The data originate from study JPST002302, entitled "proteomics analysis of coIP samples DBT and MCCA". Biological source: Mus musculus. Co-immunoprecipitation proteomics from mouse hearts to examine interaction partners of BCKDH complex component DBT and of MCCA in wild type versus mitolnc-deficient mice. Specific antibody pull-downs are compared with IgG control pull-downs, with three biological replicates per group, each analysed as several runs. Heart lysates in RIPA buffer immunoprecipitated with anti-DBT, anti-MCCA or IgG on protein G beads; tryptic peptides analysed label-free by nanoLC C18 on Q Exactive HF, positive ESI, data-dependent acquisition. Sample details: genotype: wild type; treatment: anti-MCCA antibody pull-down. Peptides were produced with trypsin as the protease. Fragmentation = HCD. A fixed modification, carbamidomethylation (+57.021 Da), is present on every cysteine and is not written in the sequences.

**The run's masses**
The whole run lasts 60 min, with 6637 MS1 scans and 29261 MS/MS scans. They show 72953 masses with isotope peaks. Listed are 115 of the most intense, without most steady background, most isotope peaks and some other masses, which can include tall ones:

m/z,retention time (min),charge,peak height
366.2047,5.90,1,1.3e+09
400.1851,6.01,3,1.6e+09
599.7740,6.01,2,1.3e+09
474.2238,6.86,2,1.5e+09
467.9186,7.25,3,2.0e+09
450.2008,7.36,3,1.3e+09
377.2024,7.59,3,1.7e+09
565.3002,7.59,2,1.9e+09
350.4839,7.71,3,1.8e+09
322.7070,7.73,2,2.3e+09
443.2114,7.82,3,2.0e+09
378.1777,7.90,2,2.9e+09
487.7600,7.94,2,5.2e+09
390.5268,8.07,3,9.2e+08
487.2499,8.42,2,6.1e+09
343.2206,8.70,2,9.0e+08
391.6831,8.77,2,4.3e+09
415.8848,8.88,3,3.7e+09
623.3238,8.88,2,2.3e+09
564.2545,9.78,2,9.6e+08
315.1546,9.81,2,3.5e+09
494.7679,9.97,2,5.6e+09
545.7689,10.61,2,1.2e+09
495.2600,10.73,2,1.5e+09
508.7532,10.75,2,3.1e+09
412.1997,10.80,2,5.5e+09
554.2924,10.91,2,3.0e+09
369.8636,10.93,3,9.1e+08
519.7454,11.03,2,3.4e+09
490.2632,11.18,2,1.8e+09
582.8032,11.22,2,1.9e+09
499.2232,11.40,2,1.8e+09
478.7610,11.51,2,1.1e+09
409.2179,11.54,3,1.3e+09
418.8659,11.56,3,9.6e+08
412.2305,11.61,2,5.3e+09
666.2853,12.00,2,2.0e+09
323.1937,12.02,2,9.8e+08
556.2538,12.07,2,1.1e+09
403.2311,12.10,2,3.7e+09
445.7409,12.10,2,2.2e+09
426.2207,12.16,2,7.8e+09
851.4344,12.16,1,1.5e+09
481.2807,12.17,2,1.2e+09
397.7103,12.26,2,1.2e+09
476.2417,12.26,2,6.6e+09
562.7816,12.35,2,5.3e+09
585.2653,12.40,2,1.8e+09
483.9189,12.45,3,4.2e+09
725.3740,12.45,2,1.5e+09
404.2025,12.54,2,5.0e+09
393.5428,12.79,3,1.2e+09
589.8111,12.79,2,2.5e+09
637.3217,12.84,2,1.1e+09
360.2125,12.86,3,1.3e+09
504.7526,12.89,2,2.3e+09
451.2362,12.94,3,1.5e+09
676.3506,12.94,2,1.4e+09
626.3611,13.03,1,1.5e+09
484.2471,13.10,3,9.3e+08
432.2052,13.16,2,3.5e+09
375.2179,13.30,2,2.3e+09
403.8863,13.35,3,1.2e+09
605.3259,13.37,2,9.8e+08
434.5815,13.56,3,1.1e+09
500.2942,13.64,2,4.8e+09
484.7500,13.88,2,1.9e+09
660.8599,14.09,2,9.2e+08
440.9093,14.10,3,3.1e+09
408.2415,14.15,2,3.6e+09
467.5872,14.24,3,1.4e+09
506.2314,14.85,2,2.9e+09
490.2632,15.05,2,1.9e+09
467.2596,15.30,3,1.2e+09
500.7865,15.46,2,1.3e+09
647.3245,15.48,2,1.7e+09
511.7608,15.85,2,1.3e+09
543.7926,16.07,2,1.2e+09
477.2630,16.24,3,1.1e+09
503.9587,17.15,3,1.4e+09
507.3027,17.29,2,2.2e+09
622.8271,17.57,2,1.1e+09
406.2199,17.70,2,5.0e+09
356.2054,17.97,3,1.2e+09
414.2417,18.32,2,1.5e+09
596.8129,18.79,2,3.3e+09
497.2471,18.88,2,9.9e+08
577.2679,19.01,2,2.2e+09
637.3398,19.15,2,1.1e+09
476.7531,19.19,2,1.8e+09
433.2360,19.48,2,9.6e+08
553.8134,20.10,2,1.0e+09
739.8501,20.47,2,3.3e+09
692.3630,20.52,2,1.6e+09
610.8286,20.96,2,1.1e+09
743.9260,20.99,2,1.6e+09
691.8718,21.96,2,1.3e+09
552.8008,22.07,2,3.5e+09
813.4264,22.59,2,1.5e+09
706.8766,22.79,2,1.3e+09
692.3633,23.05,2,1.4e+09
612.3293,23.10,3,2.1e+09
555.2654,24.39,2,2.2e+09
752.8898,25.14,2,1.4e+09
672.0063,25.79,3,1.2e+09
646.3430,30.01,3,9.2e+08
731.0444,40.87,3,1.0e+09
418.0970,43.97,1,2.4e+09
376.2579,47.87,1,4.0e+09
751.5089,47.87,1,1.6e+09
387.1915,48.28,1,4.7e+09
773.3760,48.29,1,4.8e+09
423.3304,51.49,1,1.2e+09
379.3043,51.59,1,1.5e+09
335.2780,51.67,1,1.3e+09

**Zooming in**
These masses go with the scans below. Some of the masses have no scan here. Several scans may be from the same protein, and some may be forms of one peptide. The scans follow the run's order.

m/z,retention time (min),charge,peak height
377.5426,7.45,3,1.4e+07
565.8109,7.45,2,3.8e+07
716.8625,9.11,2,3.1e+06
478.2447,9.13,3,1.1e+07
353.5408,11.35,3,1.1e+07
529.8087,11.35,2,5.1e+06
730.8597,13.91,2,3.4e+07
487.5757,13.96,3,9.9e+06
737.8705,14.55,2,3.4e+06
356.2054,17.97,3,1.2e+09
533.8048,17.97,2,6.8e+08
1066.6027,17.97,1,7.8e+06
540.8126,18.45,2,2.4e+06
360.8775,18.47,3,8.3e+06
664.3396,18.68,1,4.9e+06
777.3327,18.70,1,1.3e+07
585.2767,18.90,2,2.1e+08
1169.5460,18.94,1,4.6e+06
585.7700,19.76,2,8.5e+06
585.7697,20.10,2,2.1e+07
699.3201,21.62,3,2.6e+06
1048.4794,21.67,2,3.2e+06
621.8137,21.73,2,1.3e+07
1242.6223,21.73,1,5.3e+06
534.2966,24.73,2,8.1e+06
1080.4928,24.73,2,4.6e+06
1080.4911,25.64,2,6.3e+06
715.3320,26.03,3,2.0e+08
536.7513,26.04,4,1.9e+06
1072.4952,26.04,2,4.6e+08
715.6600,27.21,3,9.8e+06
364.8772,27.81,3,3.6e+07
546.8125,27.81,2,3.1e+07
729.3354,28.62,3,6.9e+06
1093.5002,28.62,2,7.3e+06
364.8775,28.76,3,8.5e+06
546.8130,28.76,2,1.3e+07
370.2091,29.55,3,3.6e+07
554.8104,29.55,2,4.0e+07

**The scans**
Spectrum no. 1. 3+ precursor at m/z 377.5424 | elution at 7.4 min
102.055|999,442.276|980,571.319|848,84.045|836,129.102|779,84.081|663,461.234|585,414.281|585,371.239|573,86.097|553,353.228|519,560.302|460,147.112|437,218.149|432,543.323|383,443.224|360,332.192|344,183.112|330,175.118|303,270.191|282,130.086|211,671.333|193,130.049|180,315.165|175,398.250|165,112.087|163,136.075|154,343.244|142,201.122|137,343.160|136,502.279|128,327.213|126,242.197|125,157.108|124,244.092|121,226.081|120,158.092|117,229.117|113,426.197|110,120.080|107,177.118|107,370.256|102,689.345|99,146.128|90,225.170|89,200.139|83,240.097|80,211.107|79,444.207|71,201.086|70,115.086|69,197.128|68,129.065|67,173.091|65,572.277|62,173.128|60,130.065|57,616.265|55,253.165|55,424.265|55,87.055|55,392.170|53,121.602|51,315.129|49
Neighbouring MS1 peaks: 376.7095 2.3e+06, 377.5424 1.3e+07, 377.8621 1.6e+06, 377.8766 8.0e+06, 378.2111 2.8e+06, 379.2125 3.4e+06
Peptide call: RLTAEVENAK, very strong
Matched peaks:
84.045  Imm-E-H2O
84.081  Imm-K-NH3
86.097  Imm-L/I
87.055  Imm-N
102.055  Imm-E
112.087  Imm-R-NH3
129.102  y(1)-H2O
130.086  y(1)-NH3
147.112  y(1)
173.091  internal-TA
177.118  b(3)-H2O²⁺
200.139  y(2)-H2O
201.086  internal-AE
201.122  y(2)-NH3
211.107  internal-EV-H2O
218.149  y(2)
226.081  internal-EN-H2O
229.117  internal-EV
242.197  a(2)
244.092  internal-EN
253.165  b(2)-NH3
270.191  b(2)
315.129  internal-ENA
315.165  y(3)-NH3
332.192  y(3)
343.160  internal-VEN
343.244  a(3)
353.228  b(3)-H2O
371.239  b(3)
414.281  a(4)
424.265  b(4)-H2O
442.276  b(4)
443.224  y(4)-H2O
444.207  y(4)-NH3
461.234  y(4)
543.323  a(5)
560.302  y(5)
571.319  b(5)
671.333  y(6)-H2O
689.345  y(6)

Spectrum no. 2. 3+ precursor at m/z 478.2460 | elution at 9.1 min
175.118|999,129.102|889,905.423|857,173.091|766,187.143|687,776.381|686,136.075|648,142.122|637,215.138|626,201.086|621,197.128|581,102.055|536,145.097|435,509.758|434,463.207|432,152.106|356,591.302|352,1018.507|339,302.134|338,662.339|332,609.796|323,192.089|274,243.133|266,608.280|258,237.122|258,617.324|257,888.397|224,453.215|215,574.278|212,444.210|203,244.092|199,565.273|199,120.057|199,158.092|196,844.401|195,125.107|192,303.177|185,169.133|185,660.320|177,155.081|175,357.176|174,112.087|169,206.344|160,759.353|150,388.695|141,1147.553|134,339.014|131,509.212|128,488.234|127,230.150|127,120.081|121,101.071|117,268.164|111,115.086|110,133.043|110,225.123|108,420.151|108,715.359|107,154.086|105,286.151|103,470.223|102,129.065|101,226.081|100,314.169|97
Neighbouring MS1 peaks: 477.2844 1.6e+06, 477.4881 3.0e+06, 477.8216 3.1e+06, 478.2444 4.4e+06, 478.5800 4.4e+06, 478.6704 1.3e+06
Peptide call: LTAEIENAKCQR, very strong
Matched peaks:
101.071  Imm-Q
102.055  Imm-E
112.087  Imm-R-NH3
133.043  Imm-C(cam)
145.097  internal-TA-CO
155.081  internal-TA-H2O
158.092  y(1)-NH3
173.091  internal-TA
175.118  y(1)
187.143  a(2)
197.128  b(2)-H2O
201.086  internal-AE
215.138  b(2)
225.123  internal-EI-H2O
226.081  internal-EN-H2O
243.133  internal-EI
244.092  internal-EN
268.164  b(3)-H2O
286.151  y(2)-NH3
302.134  internal-TAE
303.177  y(2)
314.169  internal-AEI
357.176  internal-IEN
388.695  y(6)²⁺
444.210  y(7)-H2O²⁺
453.215  y(7)²⁺
463.207  y(3)
509.758  y(8)²⁺
565.273  y(9)-H2O²⁺
574.278  y(9)²⁺
591.302  y(4)
609.796  y(10)²⁺
660.320  y(11)²⁺
662.339  y(5)
759.353  y(6)-NH3
776.381  y(6)
888.397  y(7)-NH3
905.423  y(7)
1018.507  y(8)
1147.553  y(9)

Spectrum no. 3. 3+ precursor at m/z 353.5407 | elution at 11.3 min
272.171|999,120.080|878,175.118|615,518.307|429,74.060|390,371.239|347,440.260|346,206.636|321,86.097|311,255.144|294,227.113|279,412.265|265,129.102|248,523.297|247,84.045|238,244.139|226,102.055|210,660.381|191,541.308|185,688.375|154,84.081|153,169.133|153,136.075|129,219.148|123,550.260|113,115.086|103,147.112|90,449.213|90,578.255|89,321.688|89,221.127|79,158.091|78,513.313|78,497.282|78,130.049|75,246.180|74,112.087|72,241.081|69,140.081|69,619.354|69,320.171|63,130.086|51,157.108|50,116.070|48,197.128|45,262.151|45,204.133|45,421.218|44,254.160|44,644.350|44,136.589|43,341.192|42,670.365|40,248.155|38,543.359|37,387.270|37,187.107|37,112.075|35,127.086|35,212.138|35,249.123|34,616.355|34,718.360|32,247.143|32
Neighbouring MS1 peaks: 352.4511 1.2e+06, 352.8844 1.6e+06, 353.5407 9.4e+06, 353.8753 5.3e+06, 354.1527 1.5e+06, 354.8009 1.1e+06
Peptide call: SRPVTFVPR, very strong
Matched peaks:
74.060  Imm-T
112.087  Imm-R-NH3
120.080  Imm-F
136.589  y(2)²⁺
157.108  y(1)-H2O
158.091  y(1)-NH3
169.133  internal-PV-CO
175.118  y(1)
197.128  internal-PV
219.148  internal-FV-CO
221.127  internal-TF-CO
227.113  b(2)-NH3
244.139  b(2)
247.143  internal-FV
249.123  internal-TF
254.160  y(2)-H2O
255.144  y(2)-NH3
262.151  b(5)-H2O²⁺
272.171  y(2)
341.192  b(3)
371.239  y(3)
412.265  a(4)
440.260  b(4)
513.313  a(5)
518.307  y(4)
523.297  b(5)-H2O
541.308  b(5)
619.354  y(5)
660.381  a(6)
670.365  b(6)-H2O
688.375  b(6)

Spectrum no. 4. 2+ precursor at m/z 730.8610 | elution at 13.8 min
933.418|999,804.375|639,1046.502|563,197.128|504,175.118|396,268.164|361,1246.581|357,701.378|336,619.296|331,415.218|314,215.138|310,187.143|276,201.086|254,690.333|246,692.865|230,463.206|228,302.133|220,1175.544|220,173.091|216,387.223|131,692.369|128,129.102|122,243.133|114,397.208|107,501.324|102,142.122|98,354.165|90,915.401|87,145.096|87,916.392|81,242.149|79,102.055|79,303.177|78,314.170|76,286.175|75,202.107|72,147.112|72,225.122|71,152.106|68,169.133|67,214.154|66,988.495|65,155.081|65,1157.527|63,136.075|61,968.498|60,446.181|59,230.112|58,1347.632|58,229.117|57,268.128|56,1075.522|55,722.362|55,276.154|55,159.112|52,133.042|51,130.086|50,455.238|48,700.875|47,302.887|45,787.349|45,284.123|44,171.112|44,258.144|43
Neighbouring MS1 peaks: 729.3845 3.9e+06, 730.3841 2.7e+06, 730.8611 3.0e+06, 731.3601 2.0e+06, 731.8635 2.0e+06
Against scan 2, the neutral mass is about 27.99 Da heavier. The peaks in common include that scan's b(2), y(1), y(2) and y(3). Moved by the same mass: scan 2's y(4) to 619.296, y(5) to 690.333, y(6) to 804.375, y(7) to 933.418, y(8) to 1046.502.
Peptide call: LTAEIENAK[+27.9949]CQR, strong
Matched peaks:
102.055  Imm-E
133.042  Imm-C(cam)
145.096  internal-TA-CO
155.081  internal-TA-H2O
173.091  internal-TA
175.118  y(1)
187.143  a(2)
197.128  b(2)-H2O
201.086  internal-AE
215.138  b(2)
225.122  internal-EI-H2O
243.133  internal-EI
268.164  b(3)-H2O
284.123  internal-TAE-H2O
286.175  b(3)
302.133  internal-TAE
303.177  y(2)
314.170  internal-AEI
387.223  a(4)
397.208  b(4)-H2O
415.218  b(4)
446.181  y(3)-NH3
463.206  y(3)
619.296  y(4)
690.333  y(5)
787.349  y(6)-NH3
804.375  y(6)
915.401  y(7)-H2O
916.392  y(7)-NH3
933.418  y(7)
1046.502  y(8)
1157.527  y(9)-H2O
1175.544  y(9)
1246.581  y(10)
1347.632  y(11)

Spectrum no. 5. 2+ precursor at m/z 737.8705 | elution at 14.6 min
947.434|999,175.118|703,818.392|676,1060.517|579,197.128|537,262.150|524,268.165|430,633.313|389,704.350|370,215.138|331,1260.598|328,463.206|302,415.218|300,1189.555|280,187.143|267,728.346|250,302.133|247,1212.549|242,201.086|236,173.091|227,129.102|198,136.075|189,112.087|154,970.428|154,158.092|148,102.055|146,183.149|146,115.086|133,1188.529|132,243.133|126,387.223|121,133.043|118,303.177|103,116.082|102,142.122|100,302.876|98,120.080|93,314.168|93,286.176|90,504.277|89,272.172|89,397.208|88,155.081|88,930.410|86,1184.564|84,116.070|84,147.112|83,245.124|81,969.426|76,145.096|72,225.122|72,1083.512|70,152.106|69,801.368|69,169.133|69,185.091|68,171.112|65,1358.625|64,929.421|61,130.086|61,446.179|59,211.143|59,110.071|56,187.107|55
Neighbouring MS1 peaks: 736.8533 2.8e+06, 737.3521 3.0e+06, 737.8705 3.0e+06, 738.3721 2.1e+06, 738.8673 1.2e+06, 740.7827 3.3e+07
Compared with scan 2, this peptide measures about 42.01 Da heavier. Recurring here: that scan's b(2), y(1), y(2) and y(3). Shifted by that mass: scan 2's y(4) to 633.313, y(5) to 704.350, y(6) to 818.392, y(7) to 947.434, y(8) to 1060.517.
Peptide call: LTAEIENAK[+42.0106]CQR, strong
Matched peaks:
102.055  Imm-E
112.087  Imm-R-NH3
133.043  Imm-C(cam)
145.096  internal-TA-CO
155.081  internal-TA-H2O
158.092  y(1)-NH3
173.091  internal-TA
175.118  y(1)
187.143  a(2)
197.128  b(2)-H2O
201.086  internal-AE
215.138  b(2)
225.122  internal-EI-H2O
243.133  internal-EI
268.165  b(3)-H2O
286.176  b(3)
302.133  internal-TAE
303.177  y(2)
314.168  internal-AEI
387.223  a(4)
397.208  b(4)-H2O
415.218  b(4)
446.179  y(3)-NH3
463.206  y(3)
633.313  y(4)
704.350  y(5)
801.368  y(6)-NH3
818.392  y(6)
929.421  y(7)-H2O
930.410  y(7)-NH3
947.434  y(7)
1060.517  y(8)
1189.555  y(9)
1260.598  y(10)

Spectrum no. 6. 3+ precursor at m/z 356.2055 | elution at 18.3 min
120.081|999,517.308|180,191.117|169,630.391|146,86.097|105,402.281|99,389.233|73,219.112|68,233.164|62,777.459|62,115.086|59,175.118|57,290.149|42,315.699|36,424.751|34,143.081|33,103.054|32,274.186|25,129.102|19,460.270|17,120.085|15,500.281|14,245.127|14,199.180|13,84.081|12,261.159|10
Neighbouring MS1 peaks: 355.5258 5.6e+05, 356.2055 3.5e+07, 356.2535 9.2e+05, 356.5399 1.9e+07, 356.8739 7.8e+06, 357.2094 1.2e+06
Peptide call: FAAFIDKVR, very strong
Matched peaks:
84.081  Imm-K-NH3
86.097  Imm-L/I
115.086  internal-AA-CO
120.081  Imm-F
143.081  internal-AA
175.118  y(1)
191.117  a(2)
219.112  b(2)
233.164  internal-FI-CO
261.159  internal-FI
274.186  y(2)
290.149  b(3)
315.699  y(5)²⁺
389.233  y(6)²⁺
402.281  y(3)
424.751  y(7)²⁺
460.270  y(8)²⁺
500.281  y(4)-NH3
517.308  y(4)
630.391  y(5)
777.459  y(6)

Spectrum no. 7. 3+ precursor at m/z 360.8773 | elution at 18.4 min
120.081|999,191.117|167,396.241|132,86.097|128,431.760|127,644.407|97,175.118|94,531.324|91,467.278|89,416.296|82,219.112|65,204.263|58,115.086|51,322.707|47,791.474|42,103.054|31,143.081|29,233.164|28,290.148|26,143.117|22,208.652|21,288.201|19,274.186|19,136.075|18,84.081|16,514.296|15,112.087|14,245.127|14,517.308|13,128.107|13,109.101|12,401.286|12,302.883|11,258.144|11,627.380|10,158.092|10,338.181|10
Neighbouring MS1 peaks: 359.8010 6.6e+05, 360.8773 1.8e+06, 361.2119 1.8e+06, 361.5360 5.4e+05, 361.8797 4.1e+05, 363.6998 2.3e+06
Compared with scan 6, this peptide measures about 14.02 Da heavier. Shared peaks include that scan's b(2), b(3), y(1) and y(2). Shifted by that mass, divided by the ion's charge: scan 6's y(3) to 416.296, y(4) to 531.324, y(5) to 644.407, y(5)²⁺ to 322.707, y(6) to 791.474.
Peptide call: FAAFIDK[+14.0157]VR, strong
Matched peaks:
86.097  Imm-L/I
112.087  Imm-R-NH3
115.086  internal-AA-CO
120.081  Imm-F
143.081  internal-AA
158.092  y(1)-NH3
175.118  y(1)
191.117  a(2)
208.652  y(3)²⁺
219.112  b(2)
258.144  internal-DK[+14.0157]
274.186  y(2)
290.148  b(3)
322.707  y(5)²⁺
396.241  y(6)²⁺
416.296  y(3)
431.760  y(7)²⁺
467.278  y(8)²⁺
514.296  y(4)-NH3
531.324  y(4)
627.380  y(5)-NH3
644.407  y(5)
791.474  y(6)

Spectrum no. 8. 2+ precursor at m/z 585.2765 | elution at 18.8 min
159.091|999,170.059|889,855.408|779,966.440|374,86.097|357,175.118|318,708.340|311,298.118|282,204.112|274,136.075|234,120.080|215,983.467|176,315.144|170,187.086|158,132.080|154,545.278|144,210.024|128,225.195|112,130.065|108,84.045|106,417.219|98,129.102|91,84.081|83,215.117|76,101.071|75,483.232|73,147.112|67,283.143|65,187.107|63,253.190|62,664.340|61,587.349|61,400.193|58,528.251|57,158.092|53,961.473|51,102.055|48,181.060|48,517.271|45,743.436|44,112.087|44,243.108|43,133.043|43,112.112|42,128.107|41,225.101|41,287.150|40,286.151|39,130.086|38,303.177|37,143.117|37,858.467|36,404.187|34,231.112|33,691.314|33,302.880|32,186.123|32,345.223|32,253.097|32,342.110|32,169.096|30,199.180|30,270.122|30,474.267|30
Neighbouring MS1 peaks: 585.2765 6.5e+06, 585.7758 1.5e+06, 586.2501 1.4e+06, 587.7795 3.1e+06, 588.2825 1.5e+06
Peptide call: WQFYQNQR, very strong
Matched peaks:
84.045  Imm-Q-NH3
101.071  Imm-Q
112.087  Imm-R-NH3
120.080  Imm-F
136.075  Imm-Y
158.092  y(1)-NH3
159.091  Imm-W
175.118  y(1)
243.108  internal-QN
286.151  y(2)-NH3
287.150  a(2)
298.118  b(2)-NH3
303.177  y(2)
315.144  b(2)
400.193  y(3)-NH3
417.219  y(3)
528.251  y(4)-NH3
545.278  y(4)
691.314  y(5)-NH3
708.340  y(5)
855.408  y(6)
966.440  y(7)-NH3
983.467  y(7)

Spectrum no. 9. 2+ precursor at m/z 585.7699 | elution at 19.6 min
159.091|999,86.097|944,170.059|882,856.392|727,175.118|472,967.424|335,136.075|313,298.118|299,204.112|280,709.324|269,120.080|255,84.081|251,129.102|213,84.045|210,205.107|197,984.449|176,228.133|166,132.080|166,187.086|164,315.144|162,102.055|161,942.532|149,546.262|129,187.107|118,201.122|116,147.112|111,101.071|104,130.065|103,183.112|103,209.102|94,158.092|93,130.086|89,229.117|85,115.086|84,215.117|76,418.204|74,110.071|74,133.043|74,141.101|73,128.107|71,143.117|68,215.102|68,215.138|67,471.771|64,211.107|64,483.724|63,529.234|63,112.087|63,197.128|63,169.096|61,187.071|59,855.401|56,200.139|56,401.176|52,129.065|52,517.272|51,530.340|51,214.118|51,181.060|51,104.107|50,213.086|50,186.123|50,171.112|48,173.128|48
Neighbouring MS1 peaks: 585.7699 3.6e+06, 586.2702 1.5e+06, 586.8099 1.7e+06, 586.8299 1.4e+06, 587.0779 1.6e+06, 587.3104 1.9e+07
Against scan 8, the neutral mass is about 0.99 Da heavier. Recurring here: that scan's b(2) and y(1). Shifted by that mass: that scan's y(3) to 418.204, y(4) to 546.262, y(5) to 709.324, y(6) to 856.392, y(7) to 984.449.
Peptide call: WQFYQNQ[+0.9840]R, strong
Matched peaks:
84.045  Imm-Q-NH3
101.071  Imm-Q
112.087  Imm-R-NH3
120.080  Imm-F
136.075  Imm-Y
158.092  y(1)-NH3
159.091  Imm-W
175.118  y(1)
298.118  b(2)-NH3
315.144  b(2)
401.176  y(3)-NH3
418.204  y(3)
529.234  y(4)-NH3
546.262  y(4)
709.324  y(5)
856.392  y(6)
967.424  y(7)-NH3
984.449  y(7)

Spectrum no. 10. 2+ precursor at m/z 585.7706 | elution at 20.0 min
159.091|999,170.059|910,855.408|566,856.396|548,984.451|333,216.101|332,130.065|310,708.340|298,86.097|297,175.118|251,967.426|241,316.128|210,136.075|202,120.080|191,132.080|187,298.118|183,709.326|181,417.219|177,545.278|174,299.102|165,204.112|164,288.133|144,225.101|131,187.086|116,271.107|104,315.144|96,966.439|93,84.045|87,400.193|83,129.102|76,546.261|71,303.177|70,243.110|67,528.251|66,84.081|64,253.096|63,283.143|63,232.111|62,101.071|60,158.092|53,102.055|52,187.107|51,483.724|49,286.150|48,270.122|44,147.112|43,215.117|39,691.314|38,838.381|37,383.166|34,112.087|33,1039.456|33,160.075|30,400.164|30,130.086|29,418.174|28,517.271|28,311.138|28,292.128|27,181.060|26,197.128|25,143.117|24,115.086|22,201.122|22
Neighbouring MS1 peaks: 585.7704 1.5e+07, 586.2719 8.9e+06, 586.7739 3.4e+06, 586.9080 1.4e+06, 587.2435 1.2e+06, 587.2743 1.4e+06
Compared with scan 8, this peptide measures about 0.99 Da heavier. Shared peaks include scan 8's y(1), y(2), y(3), y(4), y(5) and y(6). Moved by the same mass: scan 8's b(2) to 316.128, y(7) to 984.451.
Peptide call: WQ[+0.9840]FYQNQR, strong or WQFYQ[+0.9840]NQR, very weak
The site of the modification is ambiguous.
Matched peaks (best match):
84.045  Imm-Q-NH3
101.071  Imm-Q
112.087  Imm-R-NH3
120.080  Imm-F
136.075  Imm-Y
158.092  y(1)-NH3
159.091  Imm-W
175.118  y(1)
243.110  internal-QN
283.143  internal-FY-CO
286.150  y(2)-NH3
288.133  a(2)
292.128  internal-YQ
298.118  b(2)-H2O
299.102  b(2)-NH3
303.177  y(2)
311.138  internal-FY
316.128  b(2)
400.193  y(3)-NH3
417.219  y(3)
528.251  y(4)-NH3
545.278  y(4)
691.314  y(5)-NH3
708.340  y(5)
838.381  y(6)-NH3
855.408  y(6)
967.426  y(7)-NH3
984.451  y(7)

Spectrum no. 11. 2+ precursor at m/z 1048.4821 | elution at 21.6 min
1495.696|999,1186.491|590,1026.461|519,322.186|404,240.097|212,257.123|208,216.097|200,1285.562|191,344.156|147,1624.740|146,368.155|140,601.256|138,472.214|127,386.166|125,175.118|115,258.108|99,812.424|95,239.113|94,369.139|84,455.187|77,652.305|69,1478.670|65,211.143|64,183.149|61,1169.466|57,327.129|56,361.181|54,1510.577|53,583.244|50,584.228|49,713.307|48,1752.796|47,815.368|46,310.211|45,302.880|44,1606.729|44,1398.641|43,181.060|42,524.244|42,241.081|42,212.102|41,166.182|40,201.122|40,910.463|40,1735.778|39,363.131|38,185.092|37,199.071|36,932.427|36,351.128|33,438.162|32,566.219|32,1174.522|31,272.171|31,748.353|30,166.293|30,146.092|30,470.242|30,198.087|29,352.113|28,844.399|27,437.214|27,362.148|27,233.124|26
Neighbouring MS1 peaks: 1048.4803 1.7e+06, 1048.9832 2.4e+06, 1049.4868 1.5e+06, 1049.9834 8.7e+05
Peptide call: SQQQEPLVCPNYQSDFR, moderate
Matched peaks:
175.118  y(1)
183.149  internal-PL-CO
198.087  b(2)-H2O
199.071  b(2)-NH3
211.143  internal-PL
212.102  internal-PN
216.097  b(2)
240.097  internal-QE-H2O
257.123  internal-QQ
258.108  internal-QE
310.211  internal-PLV
322.186  y(2)
327.129  b(3)-NH3
344.156  b(3)
368.155  internal-QQE-H2O
386.166  internal-QQE
437.214  y(3)
455.187  b(4)-NH3
470.242  internal-PLVC
472.214  b(4)
524.244  y(4)
583.244  b(5)-H2O
584.228  b(5)-NH3
601.256  b(5)
652.305  y(5)
748.353  y(12)²⁺
815.368  y(6)
910.463  b(8)
1026.461  y(8)
1169.466  y(9)-NH3
1186.491  y(9)
1285.562  y(10)
1398.641  y(11)
1478.670  y(12)-NH3
1495.696  y(12)
1606.729  y(13)-H2O
1624.740  y(13)
1735.778  y(14)-NH3
1752.796  y(14)

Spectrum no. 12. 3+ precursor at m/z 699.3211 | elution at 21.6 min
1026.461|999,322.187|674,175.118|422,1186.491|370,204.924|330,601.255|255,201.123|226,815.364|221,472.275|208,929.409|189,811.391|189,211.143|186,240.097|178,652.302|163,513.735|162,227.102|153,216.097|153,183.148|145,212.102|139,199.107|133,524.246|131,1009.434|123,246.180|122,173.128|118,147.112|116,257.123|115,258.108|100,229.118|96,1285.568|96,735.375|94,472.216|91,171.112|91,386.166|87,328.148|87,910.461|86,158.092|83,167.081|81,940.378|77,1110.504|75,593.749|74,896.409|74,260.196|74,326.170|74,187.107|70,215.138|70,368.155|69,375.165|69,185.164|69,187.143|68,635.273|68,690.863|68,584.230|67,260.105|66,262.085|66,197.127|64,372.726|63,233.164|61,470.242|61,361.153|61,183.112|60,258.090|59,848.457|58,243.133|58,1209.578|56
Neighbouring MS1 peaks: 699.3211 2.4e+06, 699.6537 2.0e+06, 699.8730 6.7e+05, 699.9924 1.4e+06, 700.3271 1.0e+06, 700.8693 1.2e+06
Peptide call: SQQQEPLVCPNYQSDFR, moderate
Matched peaks:
158.092  y(1)-NH3
175.118  y(1)
183.148  internal-PL-CO
199.107  internal-EP-CO
211.143  internal-PL
212.102  internal-PN
216.097  b(2)
227.102  internal-EP
240.097  internal-QE-H2O
257.123  internal-QQ
258.090  internal-CP
258.108  internal-QE
260.105  internal-VC
322.187  y(2)
368.155  internal-QQE-H2O
375.165  internal-PNY
386.166  internal-QQE
470.242  internal-PLVC
472.216  b(4)
513.735  y(8)²⁺
524.246  y(4)
584.230  b(5)-NH3
593.749  y(9)²⁺
601.255  b(5)
635.273  y(5)-NH3
652.302  y(5)
811.391  b(7)
815.364  y(6)
910.461  b(8)
929.409  y(7)
1009.434  y(8)-NH3
1026.461  y(8)
1186.491  y(9)
1285.568  y(10)

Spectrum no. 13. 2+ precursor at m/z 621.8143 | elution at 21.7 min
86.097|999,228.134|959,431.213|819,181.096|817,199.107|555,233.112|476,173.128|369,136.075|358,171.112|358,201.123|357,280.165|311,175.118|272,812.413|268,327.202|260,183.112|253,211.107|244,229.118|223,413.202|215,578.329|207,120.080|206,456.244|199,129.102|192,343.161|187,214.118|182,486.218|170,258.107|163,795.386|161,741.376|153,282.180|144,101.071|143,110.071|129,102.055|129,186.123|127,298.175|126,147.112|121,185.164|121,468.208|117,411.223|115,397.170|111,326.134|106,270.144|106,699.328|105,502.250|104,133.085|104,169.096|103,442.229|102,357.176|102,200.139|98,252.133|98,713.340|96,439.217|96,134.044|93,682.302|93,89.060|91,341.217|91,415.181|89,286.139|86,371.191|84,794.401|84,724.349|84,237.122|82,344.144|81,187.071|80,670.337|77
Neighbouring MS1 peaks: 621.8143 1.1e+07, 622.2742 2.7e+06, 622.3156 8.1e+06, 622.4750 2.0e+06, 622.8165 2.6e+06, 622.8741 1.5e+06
Peptide call: LNVEVDAAPTVD, very strong
Matched peaks:
86.097  Imm-L/I
102.055  Imm-E
134.044  y(1)
200.139  a(2)
211.107  b(2)-NH3
228.134  b(2)
233.112  y(2)
252.133  internal-APT-H2O
258.107  internal-DAA
270.144  internal-APT
280.165  internal-PTV-H2O
286.139  internal-VDA
298.175  internal-PTV
326.134  internal-EVD-H2O
327.202  b(3)
343.161  internal-NVE
344.144  internal-EVD
357.176  internal-VDAA
413.202  y(4)-H2O
415.181  internal-EVDA
431.213  y(4)
439.217  b(4)-NH3
442.229  internal-NVEV
456.244  b(4)
502.250  y(5)
670.337  b(6)
724.349  b(7)-NH3
741.376  b(7)
794.401  b(8)-H2O
795.386  b(8)-NH3
812.413  b(8)

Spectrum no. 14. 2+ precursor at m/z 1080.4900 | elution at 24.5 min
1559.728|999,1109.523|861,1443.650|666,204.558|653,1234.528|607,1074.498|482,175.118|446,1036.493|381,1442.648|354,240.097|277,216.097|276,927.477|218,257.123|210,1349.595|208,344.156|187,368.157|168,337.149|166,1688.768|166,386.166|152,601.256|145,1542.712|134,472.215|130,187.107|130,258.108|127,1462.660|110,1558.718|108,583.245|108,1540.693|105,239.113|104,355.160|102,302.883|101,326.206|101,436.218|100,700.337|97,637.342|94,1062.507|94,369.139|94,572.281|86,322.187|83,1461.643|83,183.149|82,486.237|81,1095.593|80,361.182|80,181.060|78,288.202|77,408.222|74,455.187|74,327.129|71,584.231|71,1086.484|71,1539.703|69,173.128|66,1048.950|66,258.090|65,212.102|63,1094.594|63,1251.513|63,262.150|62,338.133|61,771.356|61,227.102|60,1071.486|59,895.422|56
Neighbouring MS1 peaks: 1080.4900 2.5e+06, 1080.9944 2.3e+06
Peptide call: not identified

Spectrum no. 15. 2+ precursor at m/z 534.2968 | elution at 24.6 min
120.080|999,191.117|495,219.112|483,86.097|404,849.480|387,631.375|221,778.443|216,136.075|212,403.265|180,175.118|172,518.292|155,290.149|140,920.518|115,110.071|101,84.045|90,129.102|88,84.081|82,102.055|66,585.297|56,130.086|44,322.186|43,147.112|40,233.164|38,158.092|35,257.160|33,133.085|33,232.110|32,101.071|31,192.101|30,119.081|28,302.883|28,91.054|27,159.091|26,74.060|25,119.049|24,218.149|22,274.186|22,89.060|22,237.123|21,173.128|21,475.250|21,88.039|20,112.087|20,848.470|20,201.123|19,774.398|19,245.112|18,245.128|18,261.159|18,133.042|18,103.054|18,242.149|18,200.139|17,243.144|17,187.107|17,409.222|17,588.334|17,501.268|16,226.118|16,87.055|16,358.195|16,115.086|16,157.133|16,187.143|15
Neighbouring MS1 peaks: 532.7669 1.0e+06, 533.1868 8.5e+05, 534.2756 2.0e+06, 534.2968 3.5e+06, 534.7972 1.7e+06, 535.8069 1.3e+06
Peptide call: no reliable match

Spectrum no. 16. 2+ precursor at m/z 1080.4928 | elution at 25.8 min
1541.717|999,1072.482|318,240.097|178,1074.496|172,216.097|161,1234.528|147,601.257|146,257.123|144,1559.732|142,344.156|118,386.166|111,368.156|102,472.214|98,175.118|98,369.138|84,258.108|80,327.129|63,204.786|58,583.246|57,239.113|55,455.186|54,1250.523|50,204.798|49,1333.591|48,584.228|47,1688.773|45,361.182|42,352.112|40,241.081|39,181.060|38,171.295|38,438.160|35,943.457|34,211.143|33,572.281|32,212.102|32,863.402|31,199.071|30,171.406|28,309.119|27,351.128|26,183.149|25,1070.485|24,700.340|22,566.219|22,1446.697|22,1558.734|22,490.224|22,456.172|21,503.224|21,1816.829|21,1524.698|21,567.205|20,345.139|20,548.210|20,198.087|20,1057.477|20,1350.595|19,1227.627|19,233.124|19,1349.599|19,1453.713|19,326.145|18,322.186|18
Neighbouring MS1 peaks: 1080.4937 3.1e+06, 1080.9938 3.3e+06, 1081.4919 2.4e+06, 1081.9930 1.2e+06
Peptide call: SQQQEP[+15.9949]LVCPNYQSYFR, moderate
Matched peaks:
175.118  y(1)
198.087  b(2)-H2O
199.071  b(2)-NH3
212.102  internal-PN
216.097  b(2)
240.097  internal-QE-H2O
257.123  internal-QQ
258.108  internal-QE
322.186  y(2)
326.145  b(3)-H2O
327.129  b(3)-NH3
344.156  b(3)
368.156  internal-QQE-H2O
386.166  internal-QQE
455.186  b(4)-NH3
472.214  b(4)
503.224  internal-PNYQ
572.281  y(4)
583.246  b(5)-H2O
584.228  b(5)-NH3
601.257  b(5)
700.340  y(5)
863.402  y(6)
1057.477  y(8)-NH3
1074.496  y(8)
1234.528  y(9)
1333.591  y(10)
1541.717  y(12)-H2O
1559.732  y(12)
1688.773  y(13)
1816.829  y(14)

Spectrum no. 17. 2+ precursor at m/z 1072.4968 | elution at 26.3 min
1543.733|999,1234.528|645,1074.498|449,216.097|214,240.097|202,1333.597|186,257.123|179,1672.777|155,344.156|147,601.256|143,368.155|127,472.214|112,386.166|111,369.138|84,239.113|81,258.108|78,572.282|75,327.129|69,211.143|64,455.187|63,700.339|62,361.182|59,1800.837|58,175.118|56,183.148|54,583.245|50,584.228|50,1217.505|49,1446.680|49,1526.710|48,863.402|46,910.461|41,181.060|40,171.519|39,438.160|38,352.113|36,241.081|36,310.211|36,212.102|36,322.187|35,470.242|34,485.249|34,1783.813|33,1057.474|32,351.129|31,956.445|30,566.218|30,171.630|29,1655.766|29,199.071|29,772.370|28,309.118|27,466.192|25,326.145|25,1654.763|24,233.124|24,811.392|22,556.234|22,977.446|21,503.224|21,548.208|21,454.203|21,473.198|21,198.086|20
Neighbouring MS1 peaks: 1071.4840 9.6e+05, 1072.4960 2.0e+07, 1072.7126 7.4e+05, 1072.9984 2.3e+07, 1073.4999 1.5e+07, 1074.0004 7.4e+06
Peptide call: SQQQEPLVCPNYQSYFR, very strong
Matched peaks:
175.118  y(1)
183.148  internal-PL-CO
198.086  b(2)-H2O
199.071  b(2)-NH3
211.143  internal-PL
212.102  internal-PN
216.097  b(2)
240.097  internal-QE-H2O
257.123  internal-QQ
258.108  internal-QE
310.211  internal-PLV
322.187  y(2)
326.145  b(3)-H2O
327.129  b(3)-NH3
344.156  b(3)
368.155  internal-QQE-H2O
386.166  internal-QQE
454.203  b(4)-H2O
455.187  b(4)-NH3
470.242  internal-PLVC
472.214  b(4)
485.249  y(3)
503.224  internal-PNYQ
572.282  y(4)
583.245  b(5)-H2O
584.228  b(5)-NH3
601.256  b(5)
700.339  y(5)
772.370  y(12)²⁺
811.392  b(7)
863.402  y(6)
910.461  b(8)
956.445  y(15)-NH3²⁺
977.446  y(7)
1057.474  y(8)-NH3
1074.498  y(8)
1217.505  y(9)-NH3
1234.528  y(9)
1333.597  y(10)
1446.680  y(11)
1526.710  y(12)-NH3
1543.733  y(12)
1654.763  y(13)-H2O
1655.766  y(13)-H2O+i
1672.777  y(13)
1783.813  y(14)-NH3
1800.837  y(14)

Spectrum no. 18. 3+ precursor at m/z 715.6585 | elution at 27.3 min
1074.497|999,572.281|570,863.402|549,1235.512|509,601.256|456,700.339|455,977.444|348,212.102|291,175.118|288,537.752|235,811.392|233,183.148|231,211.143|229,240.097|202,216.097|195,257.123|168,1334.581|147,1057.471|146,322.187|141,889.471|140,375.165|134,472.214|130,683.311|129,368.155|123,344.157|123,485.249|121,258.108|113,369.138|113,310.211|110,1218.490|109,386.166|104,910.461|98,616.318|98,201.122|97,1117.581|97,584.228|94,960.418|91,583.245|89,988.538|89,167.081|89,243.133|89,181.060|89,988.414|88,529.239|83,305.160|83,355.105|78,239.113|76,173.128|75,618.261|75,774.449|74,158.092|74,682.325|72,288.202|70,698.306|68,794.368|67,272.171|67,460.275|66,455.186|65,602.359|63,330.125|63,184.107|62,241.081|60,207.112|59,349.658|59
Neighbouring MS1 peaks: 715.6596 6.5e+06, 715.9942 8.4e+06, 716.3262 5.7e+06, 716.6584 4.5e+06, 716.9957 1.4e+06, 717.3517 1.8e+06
Peptide call: SQQQEPLVCPNYQSYFR with an M+1 precursor, weak or SQQQEPLVCPN[+0.9840]YQSYFR, very weak
Either deamidation, or the instrument picked a heavier isotope.
Matched peaks (best match):
158.092  y(1)-NH3
175.118  y(1)
183.148  internal-PL-CO
184.107  internal-PN-CO
211.143  internal-PL
212.102  internal-PN
216.097  b(2)
240.097  internal-QE-H2O
257.123  internal-QQ
258.108  internal-QE
305.160  y(2)-NH3
310.211  internal-PLV
322.187  y(2)
344.157  b(3)
368.155  internal-QQE-H2O
375.165  internal-PNY
386.166  internal-QQE
455.186  b(4)-NH3
472.214  b(4)
485.249  y(3)
529.239  y(8)-NH3²⁺
537.752  y(8)²⁺
572.281  y(4)
583.245  b(5)-H2O
584.228  b(5)-NH3
601.256  b(5)
682.325  y(5)-H2O
683.311  y(5)-NH3
698.306  b(6)
700.339  y(5)
794.368  b(7)-NH3
811.392  b(7)
863.402  y(6)
910.461  b(8)
960.418  y(7)-NH3
977.444  y(7)
1057.471  y(8)-NH3
1074.497  y(8)

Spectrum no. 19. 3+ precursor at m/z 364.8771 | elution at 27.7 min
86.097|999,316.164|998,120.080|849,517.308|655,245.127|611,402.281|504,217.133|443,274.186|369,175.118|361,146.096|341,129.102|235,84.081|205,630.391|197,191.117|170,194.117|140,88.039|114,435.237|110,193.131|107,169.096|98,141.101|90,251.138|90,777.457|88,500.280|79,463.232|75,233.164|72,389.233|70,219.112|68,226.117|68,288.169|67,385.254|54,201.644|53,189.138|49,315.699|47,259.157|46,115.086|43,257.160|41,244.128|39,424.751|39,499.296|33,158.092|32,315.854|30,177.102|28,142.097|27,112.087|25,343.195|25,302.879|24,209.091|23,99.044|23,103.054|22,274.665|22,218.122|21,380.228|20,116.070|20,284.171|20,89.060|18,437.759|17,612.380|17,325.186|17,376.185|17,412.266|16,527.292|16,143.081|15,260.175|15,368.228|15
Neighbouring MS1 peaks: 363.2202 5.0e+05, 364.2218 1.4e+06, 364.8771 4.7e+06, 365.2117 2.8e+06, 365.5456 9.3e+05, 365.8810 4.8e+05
Against scan 6, this peptide measures about 26.01 Da heavier. Shared peaks include that scan's y(2), y(3), y(4), y(5), y(5)²⁺, y(6), y(6)²⁺ and y(7)²⁺. Shifted by that mass: scan 6's b(2) to 245.127, b(3) to 316.164.
Peptide call: [+26.0157]-FAAFIDKVR, strong
Matched peaks:
84.081  Imm-K-NH3
86.097  Imm-L/I
88.039  Imm-D
112.087  Imm-R-NH3
115.086  internal-AA-CO
120.080  Imm-F
143.081  internal-AA
146.096  a(1)
158.092  y(1)-NH3
175.118  y(1)
191.117  internal-AF-CO
193.131  y(3)-NH3²⁺
201.644  y(3)²⁺
217.133  a(2)
219.112  internal-AF
244.128  internal-DK
245.127  b(2)
257.160  y(2)-NH3
259.157  y(4)²⁺
274.186  y(2)
288.169  a(3)
315.699  y(5)²⁺
316.164  b(3)
343.195  internal-DKV
376.185  internal-FID
380.228  y(6)-H2O²⁺
385.254  y(3)-NH3
389.233  y(6)²⁺
402.281  y(3)
424.751  y(7)²⁺
435.237  a(4)
463.232  b(4)
499.296  y(4)-H2O
500.280  y(4)-NH3
517.308  y(4)
612.380  y(5)-H2O
630.391  y(5)
777.457  y(6)

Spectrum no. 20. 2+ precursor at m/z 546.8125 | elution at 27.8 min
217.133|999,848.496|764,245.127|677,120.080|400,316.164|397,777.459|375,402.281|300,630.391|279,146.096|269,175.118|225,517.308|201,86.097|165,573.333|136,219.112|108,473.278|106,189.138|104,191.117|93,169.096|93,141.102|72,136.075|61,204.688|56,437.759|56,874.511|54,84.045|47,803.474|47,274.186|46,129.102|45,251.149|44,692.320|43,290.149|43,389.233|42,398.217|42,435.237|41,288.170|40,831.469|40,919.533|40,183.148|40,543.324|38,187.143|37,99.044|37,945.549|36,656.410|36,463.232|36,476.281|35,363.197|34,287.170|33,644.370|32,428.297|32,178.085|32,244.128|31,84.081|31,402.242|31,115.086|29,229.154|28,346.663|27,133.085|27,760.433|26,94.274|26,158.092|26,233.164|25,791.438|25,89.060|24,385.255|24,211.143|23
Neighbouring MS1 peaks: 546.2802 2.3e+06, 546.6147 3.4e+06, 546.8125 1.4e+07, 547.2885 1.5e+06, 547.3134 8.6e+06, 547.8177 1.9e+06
The same neutral mass and time as scan 19, whose b(3), b(4), y(2), y(3), y(4), y(5), y(6) and y(6)²⁺ recur. So it is probably the same peptide, though this scan can't settle it alone.
Peptide call: none found

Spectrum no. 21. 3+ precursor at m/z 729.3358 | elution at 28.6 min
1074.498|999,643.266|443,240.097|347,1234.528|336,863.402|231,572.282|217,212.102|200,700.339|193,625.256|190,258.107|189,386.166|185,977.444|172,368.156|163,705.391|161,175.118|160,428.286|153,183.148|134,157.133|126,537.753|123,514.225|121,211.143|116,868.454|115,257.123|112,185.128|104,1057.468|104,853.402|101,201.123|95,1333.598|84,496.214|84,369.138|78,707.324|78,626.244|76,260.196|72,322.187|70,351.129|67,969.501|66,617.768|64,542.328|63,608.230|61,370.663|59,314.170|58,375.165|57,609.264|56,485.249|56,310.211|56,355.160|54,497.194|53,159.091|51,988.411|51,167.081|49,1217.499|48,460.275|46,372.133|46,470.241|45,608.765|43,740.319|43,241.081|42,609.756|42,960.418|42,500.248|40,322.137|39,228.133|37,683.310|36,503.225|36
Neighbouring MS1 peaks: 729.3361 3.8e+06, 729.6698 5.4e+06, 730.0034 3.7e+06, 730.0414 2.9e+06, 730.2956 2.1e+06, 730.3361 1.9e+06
Compared with scan 17, this peptide measures about 42.01 Da heavier. Recurring here: that scan's y(3), y(4), y(5), y(6), y(7), y(8), y(9) and y(10). Moved by the same mass: that scan's b(2) to 258.107, b(3) to 386.166, b(4) to 514.225, b(5) to 643.266, b(7) to 853.402.
Peptide call: [+42.0106]-SQQQEPLVCPNYQSYFR, strong
Matched peaks:
175.118  y(1)
183.148  internal-PL-CO
211.143  internal-PL
212.102  internal-PN
240.097  b(2)-H2O
241.081  b(2)-NH3
257.123  internal-QQ
258.107  b(2)
310.211  internal-PLV
322.187  y(2)
355.160  internal-QEP
368.156  b(3)-H2O
369.138  b(3)-NH3
372.133  internal-CPN
375.165  internal-PNY
386.166  b(3)
470.241  internal-PLVC
485.249  y(3)
496.214  b(4)-H2O
497.194  b(4)-NH3
503.225  internal-PNYQ
514.225  b(4)
537.753  y(8)²⁺
572.282  y(4)
608.765  y(9)-H2O²⁺
609.264  y(9)-H2O²⁺+i
617.768  y(9)²⁺
625.256  b(5)-H2O
626.244  b(5)-NH3
643.266  b(5)
683.310  y(5)-NH3
700.339  y(5)
740.319  b(6)
853.402  b(7)
863.402  y(6)
960.418  y(7)-NH3
977.444  y(7)
1057.468  y(8)-NH3
1074.498  y(8)
1217.499  y(9)-NH3
1234.528  y(9)
1333.598  y(10)

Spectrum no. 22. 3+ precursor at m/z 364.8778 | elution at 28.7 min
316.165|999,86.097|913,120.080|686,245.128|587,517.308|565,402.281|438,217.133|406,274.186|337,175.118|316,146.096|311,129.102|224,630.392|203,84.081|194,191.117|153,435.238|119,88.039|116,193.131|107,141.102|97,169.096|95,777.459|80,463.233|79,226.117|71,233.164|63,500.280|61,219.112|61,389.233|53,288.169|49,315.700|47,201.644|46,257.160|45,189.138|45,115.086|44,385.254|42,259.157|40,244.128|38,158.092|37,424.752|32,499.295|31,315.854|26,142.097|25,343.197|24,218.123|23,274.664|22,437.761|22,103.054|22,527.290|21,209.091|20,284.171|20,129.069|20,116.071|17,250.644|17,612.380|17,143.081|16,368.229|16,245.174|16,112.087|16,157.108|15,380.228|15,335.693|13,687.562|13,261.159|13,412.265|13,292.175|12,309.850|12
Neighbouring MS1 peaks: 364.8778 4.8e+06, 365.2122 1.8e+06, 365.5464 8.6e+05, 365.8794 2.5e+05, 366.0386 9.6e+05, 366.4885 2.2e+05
The same precursor as scan 19. The peaks in common include scan 19's y(3)²⁺, y(4), y(4)²⁺, y(5), y(5)²⁺, y(6), y(6)²⁺ and y(7)²⁺.
Peptide call: [+26.0157]-FAAFIDKVR, strong
Matched peaks:
84.081  Imm-K-NH3
86.097  Imm-L/I
88.039  Imm-D
112.087  Imm-R-NH3
115.086  internal-AA-CO
120.080  Imm-F
143.081  internal-AA
146.096  a(1)
157.108  y(1)-H2O
158.092  y(1)-NH3
175.118  y(1)
191.117  internal-AF-CO
193.131  y(3)-NH3²⁺
201.644  y(3)²⁺
217.133  a(2)
219.112  internal-AF
233.164  internal-FI-CO
244.128  internal-DK
245.128  b(2)
250.644  y(4)-NH3²⁺
257.160  y(2)-NH3
259.157  y(4)²⁺
261.159  internal-FI
274.186  y(2)
288.169  a(3)
315.700  y(5)²⁺
316.165  b(3)
343.197  internal-DKV
380.228  y(6)-H2O²⁺
385.254  y(3)-NH3
389.233  y(6)²⁺
402.281  y(3)
424.752  y(7)²⁺
435.238  a(4)
463.233  b(4)
499.295  y(4)-H2O
500.280  y(4)-NH3
517.308  y(4)
612.380  y(5)-H2O
630.392  y(5)
777.459  y(6)

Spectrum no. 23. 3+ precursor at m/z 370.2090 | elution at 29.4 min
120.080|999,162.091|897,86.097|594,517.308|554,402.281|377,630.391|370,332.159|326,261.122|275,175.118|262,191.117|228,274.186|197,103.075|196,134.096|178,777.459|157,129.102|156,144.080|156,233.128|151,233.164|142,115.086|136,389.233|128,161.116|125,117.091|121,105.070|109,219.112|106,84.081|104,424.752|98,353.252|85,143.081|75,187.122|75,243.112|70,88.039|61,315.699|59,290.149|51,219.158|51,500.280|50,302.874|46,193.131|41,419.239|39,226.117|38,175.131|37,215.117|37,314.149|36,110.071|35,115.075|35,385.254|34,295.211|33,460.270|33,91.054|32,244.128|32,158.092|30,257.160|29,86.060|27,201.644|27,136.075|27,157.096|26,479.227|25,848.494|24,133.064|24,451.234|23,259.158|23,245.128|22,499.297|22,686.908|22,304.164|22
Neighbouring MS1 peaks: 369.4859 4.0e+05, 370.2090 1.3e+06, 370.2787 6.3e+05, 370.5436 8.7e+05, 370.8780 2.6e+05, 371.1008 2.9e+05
Against scan 6, this peptide measures about 42.01 Da heavier. The peaks in common include scan 6's y(3), y(4), y(5), y(5)²⁺, y(6), y(6)²⁺, y(7)²⁺ and y(8)²⁺. Moved by the same mass: that scan's b(2) to 261.122, b(3) to 332.159.
Peptide call: [+42.0106]-FAAFIDKVR, strong
Matched peaks:
84.081  Imm-K-NH3
86.097  Imm-L/I
88.039  Imm-D
115.086  internal-AA-CO
120.080  Imm-F
143.081  internal-AA
158.092  y(1)-NH3
162.091  a(1)
175.118  y(1)
191.117  internal-AF-CO
193.131  y(3)-NH3²⁺
201.644  y(3)²⁺
219.112  internal-AF
233.128  a(2)
243.112  b(2)-H2O
244.128  internal-DK
257.160  y(2)-NH3
259.158  y(4)²⁺
261.122  b(2)
274.186  y(2)
290.149  internal-AAF
304.164  a(3)
314.149  b(3)-H2O
315.699  y(5)²⁺
332.159  b(3)
385.254  y(3)-NH3
389.233  y(6)²⁺
402.281  y(3)
424.752  y(7)²⁺
451.234  a(4)
460.270  y(8)²⁺
479.227  b(4)
499.297  y(4)-H2O
500.280  y(4)-NH3
517.308  y(4)
630.391  y(5)
777.459  y(6)
848.494  y(7)

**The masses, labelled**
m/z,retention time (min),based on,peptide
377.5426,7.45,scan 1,RLTAEVENAK
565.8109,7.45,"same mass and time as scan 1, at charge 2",RLTAEVENAK
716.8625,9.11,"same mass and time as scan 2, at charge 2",LTAEIENAKCQR
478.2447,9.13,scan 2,LTAEIENAKCQR
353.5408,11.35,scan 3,SRPVTFVPR
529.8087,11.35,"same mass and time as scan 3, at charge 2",SRPVTFVPR
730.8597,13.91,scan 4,LTAEIENAK[+27.9949]CQR
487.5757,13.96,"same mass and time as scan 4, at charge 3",LTAEIENAK[+27.9949]CQR
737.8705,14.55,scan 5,LTAEIENAK[+42.0106]CQR
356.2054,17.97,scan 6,FAAFIDKVR
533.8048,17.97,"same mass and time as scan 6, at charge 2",FAAFIDKVR
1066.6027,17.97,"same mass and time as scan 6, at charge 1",FAAFIDKVR
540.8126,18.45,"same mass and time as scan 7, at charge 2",FAAFIDK[+14.0157]VR
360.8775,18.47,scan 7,FAAFIDK[+14.0157]VR
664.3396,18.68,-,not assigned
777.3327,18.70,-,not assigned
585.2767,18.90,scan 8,WQFYQNQR
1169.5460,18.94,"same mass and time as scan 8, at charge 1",WQFYQNQR
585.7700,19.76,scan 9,WQFYQNQ[+0.9840]R
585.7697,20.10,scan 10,WQ[+0.9840]FYQNQR (site uncertain)
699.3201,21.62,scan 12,SQQQEPLVCPNYQSDFR (uncertain)
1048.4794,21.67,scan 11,SQQQEPLVCPNYQSDFR (uncertain)
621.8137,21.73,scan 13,LNVEVDAAPTVD
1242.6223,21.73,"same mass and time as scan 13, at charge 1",LNVEVDAAPTVD
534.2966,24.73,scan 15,not assigned
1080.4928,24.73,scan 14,not assigned
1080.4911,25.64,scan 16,SQQQEP[+15.9949]LVCPNYQSYFR (uncertain)
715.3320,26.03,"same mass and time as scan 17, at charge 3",SQQQEPLVCPNYQSYFR
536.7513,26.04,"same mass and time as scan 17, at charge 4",SQQQEPLVCPNYQSYFR
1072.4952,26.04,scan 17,SQQQEPLVCPNYQSYFR
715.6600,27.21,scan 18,SQQQEPLVCPNYQSYFR with an M+1 precursor (only a guess)
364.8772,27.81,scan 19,[+26.0157]-FAAFIDKVR
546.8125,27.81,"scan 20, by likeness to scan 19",[+26.0157]-FAAFIDKVR
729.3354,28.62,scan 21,[+42.0106]-SQQQEPLVCPNYQSYFR
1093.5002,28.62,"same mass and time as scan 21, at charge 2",[+42.0106]-SQQQEPLVCPNYQSYFR
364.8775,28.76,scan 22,[+26.0157]-FAAFIDKVR
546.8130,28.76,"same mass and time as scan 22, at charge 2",[+26.0157]-FAAFIDKVR
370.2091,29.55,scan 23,[+42.0106]-FAAFIDKVR
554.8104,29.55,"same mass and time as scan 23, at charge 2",[+42.0106]-FAAFIDKVR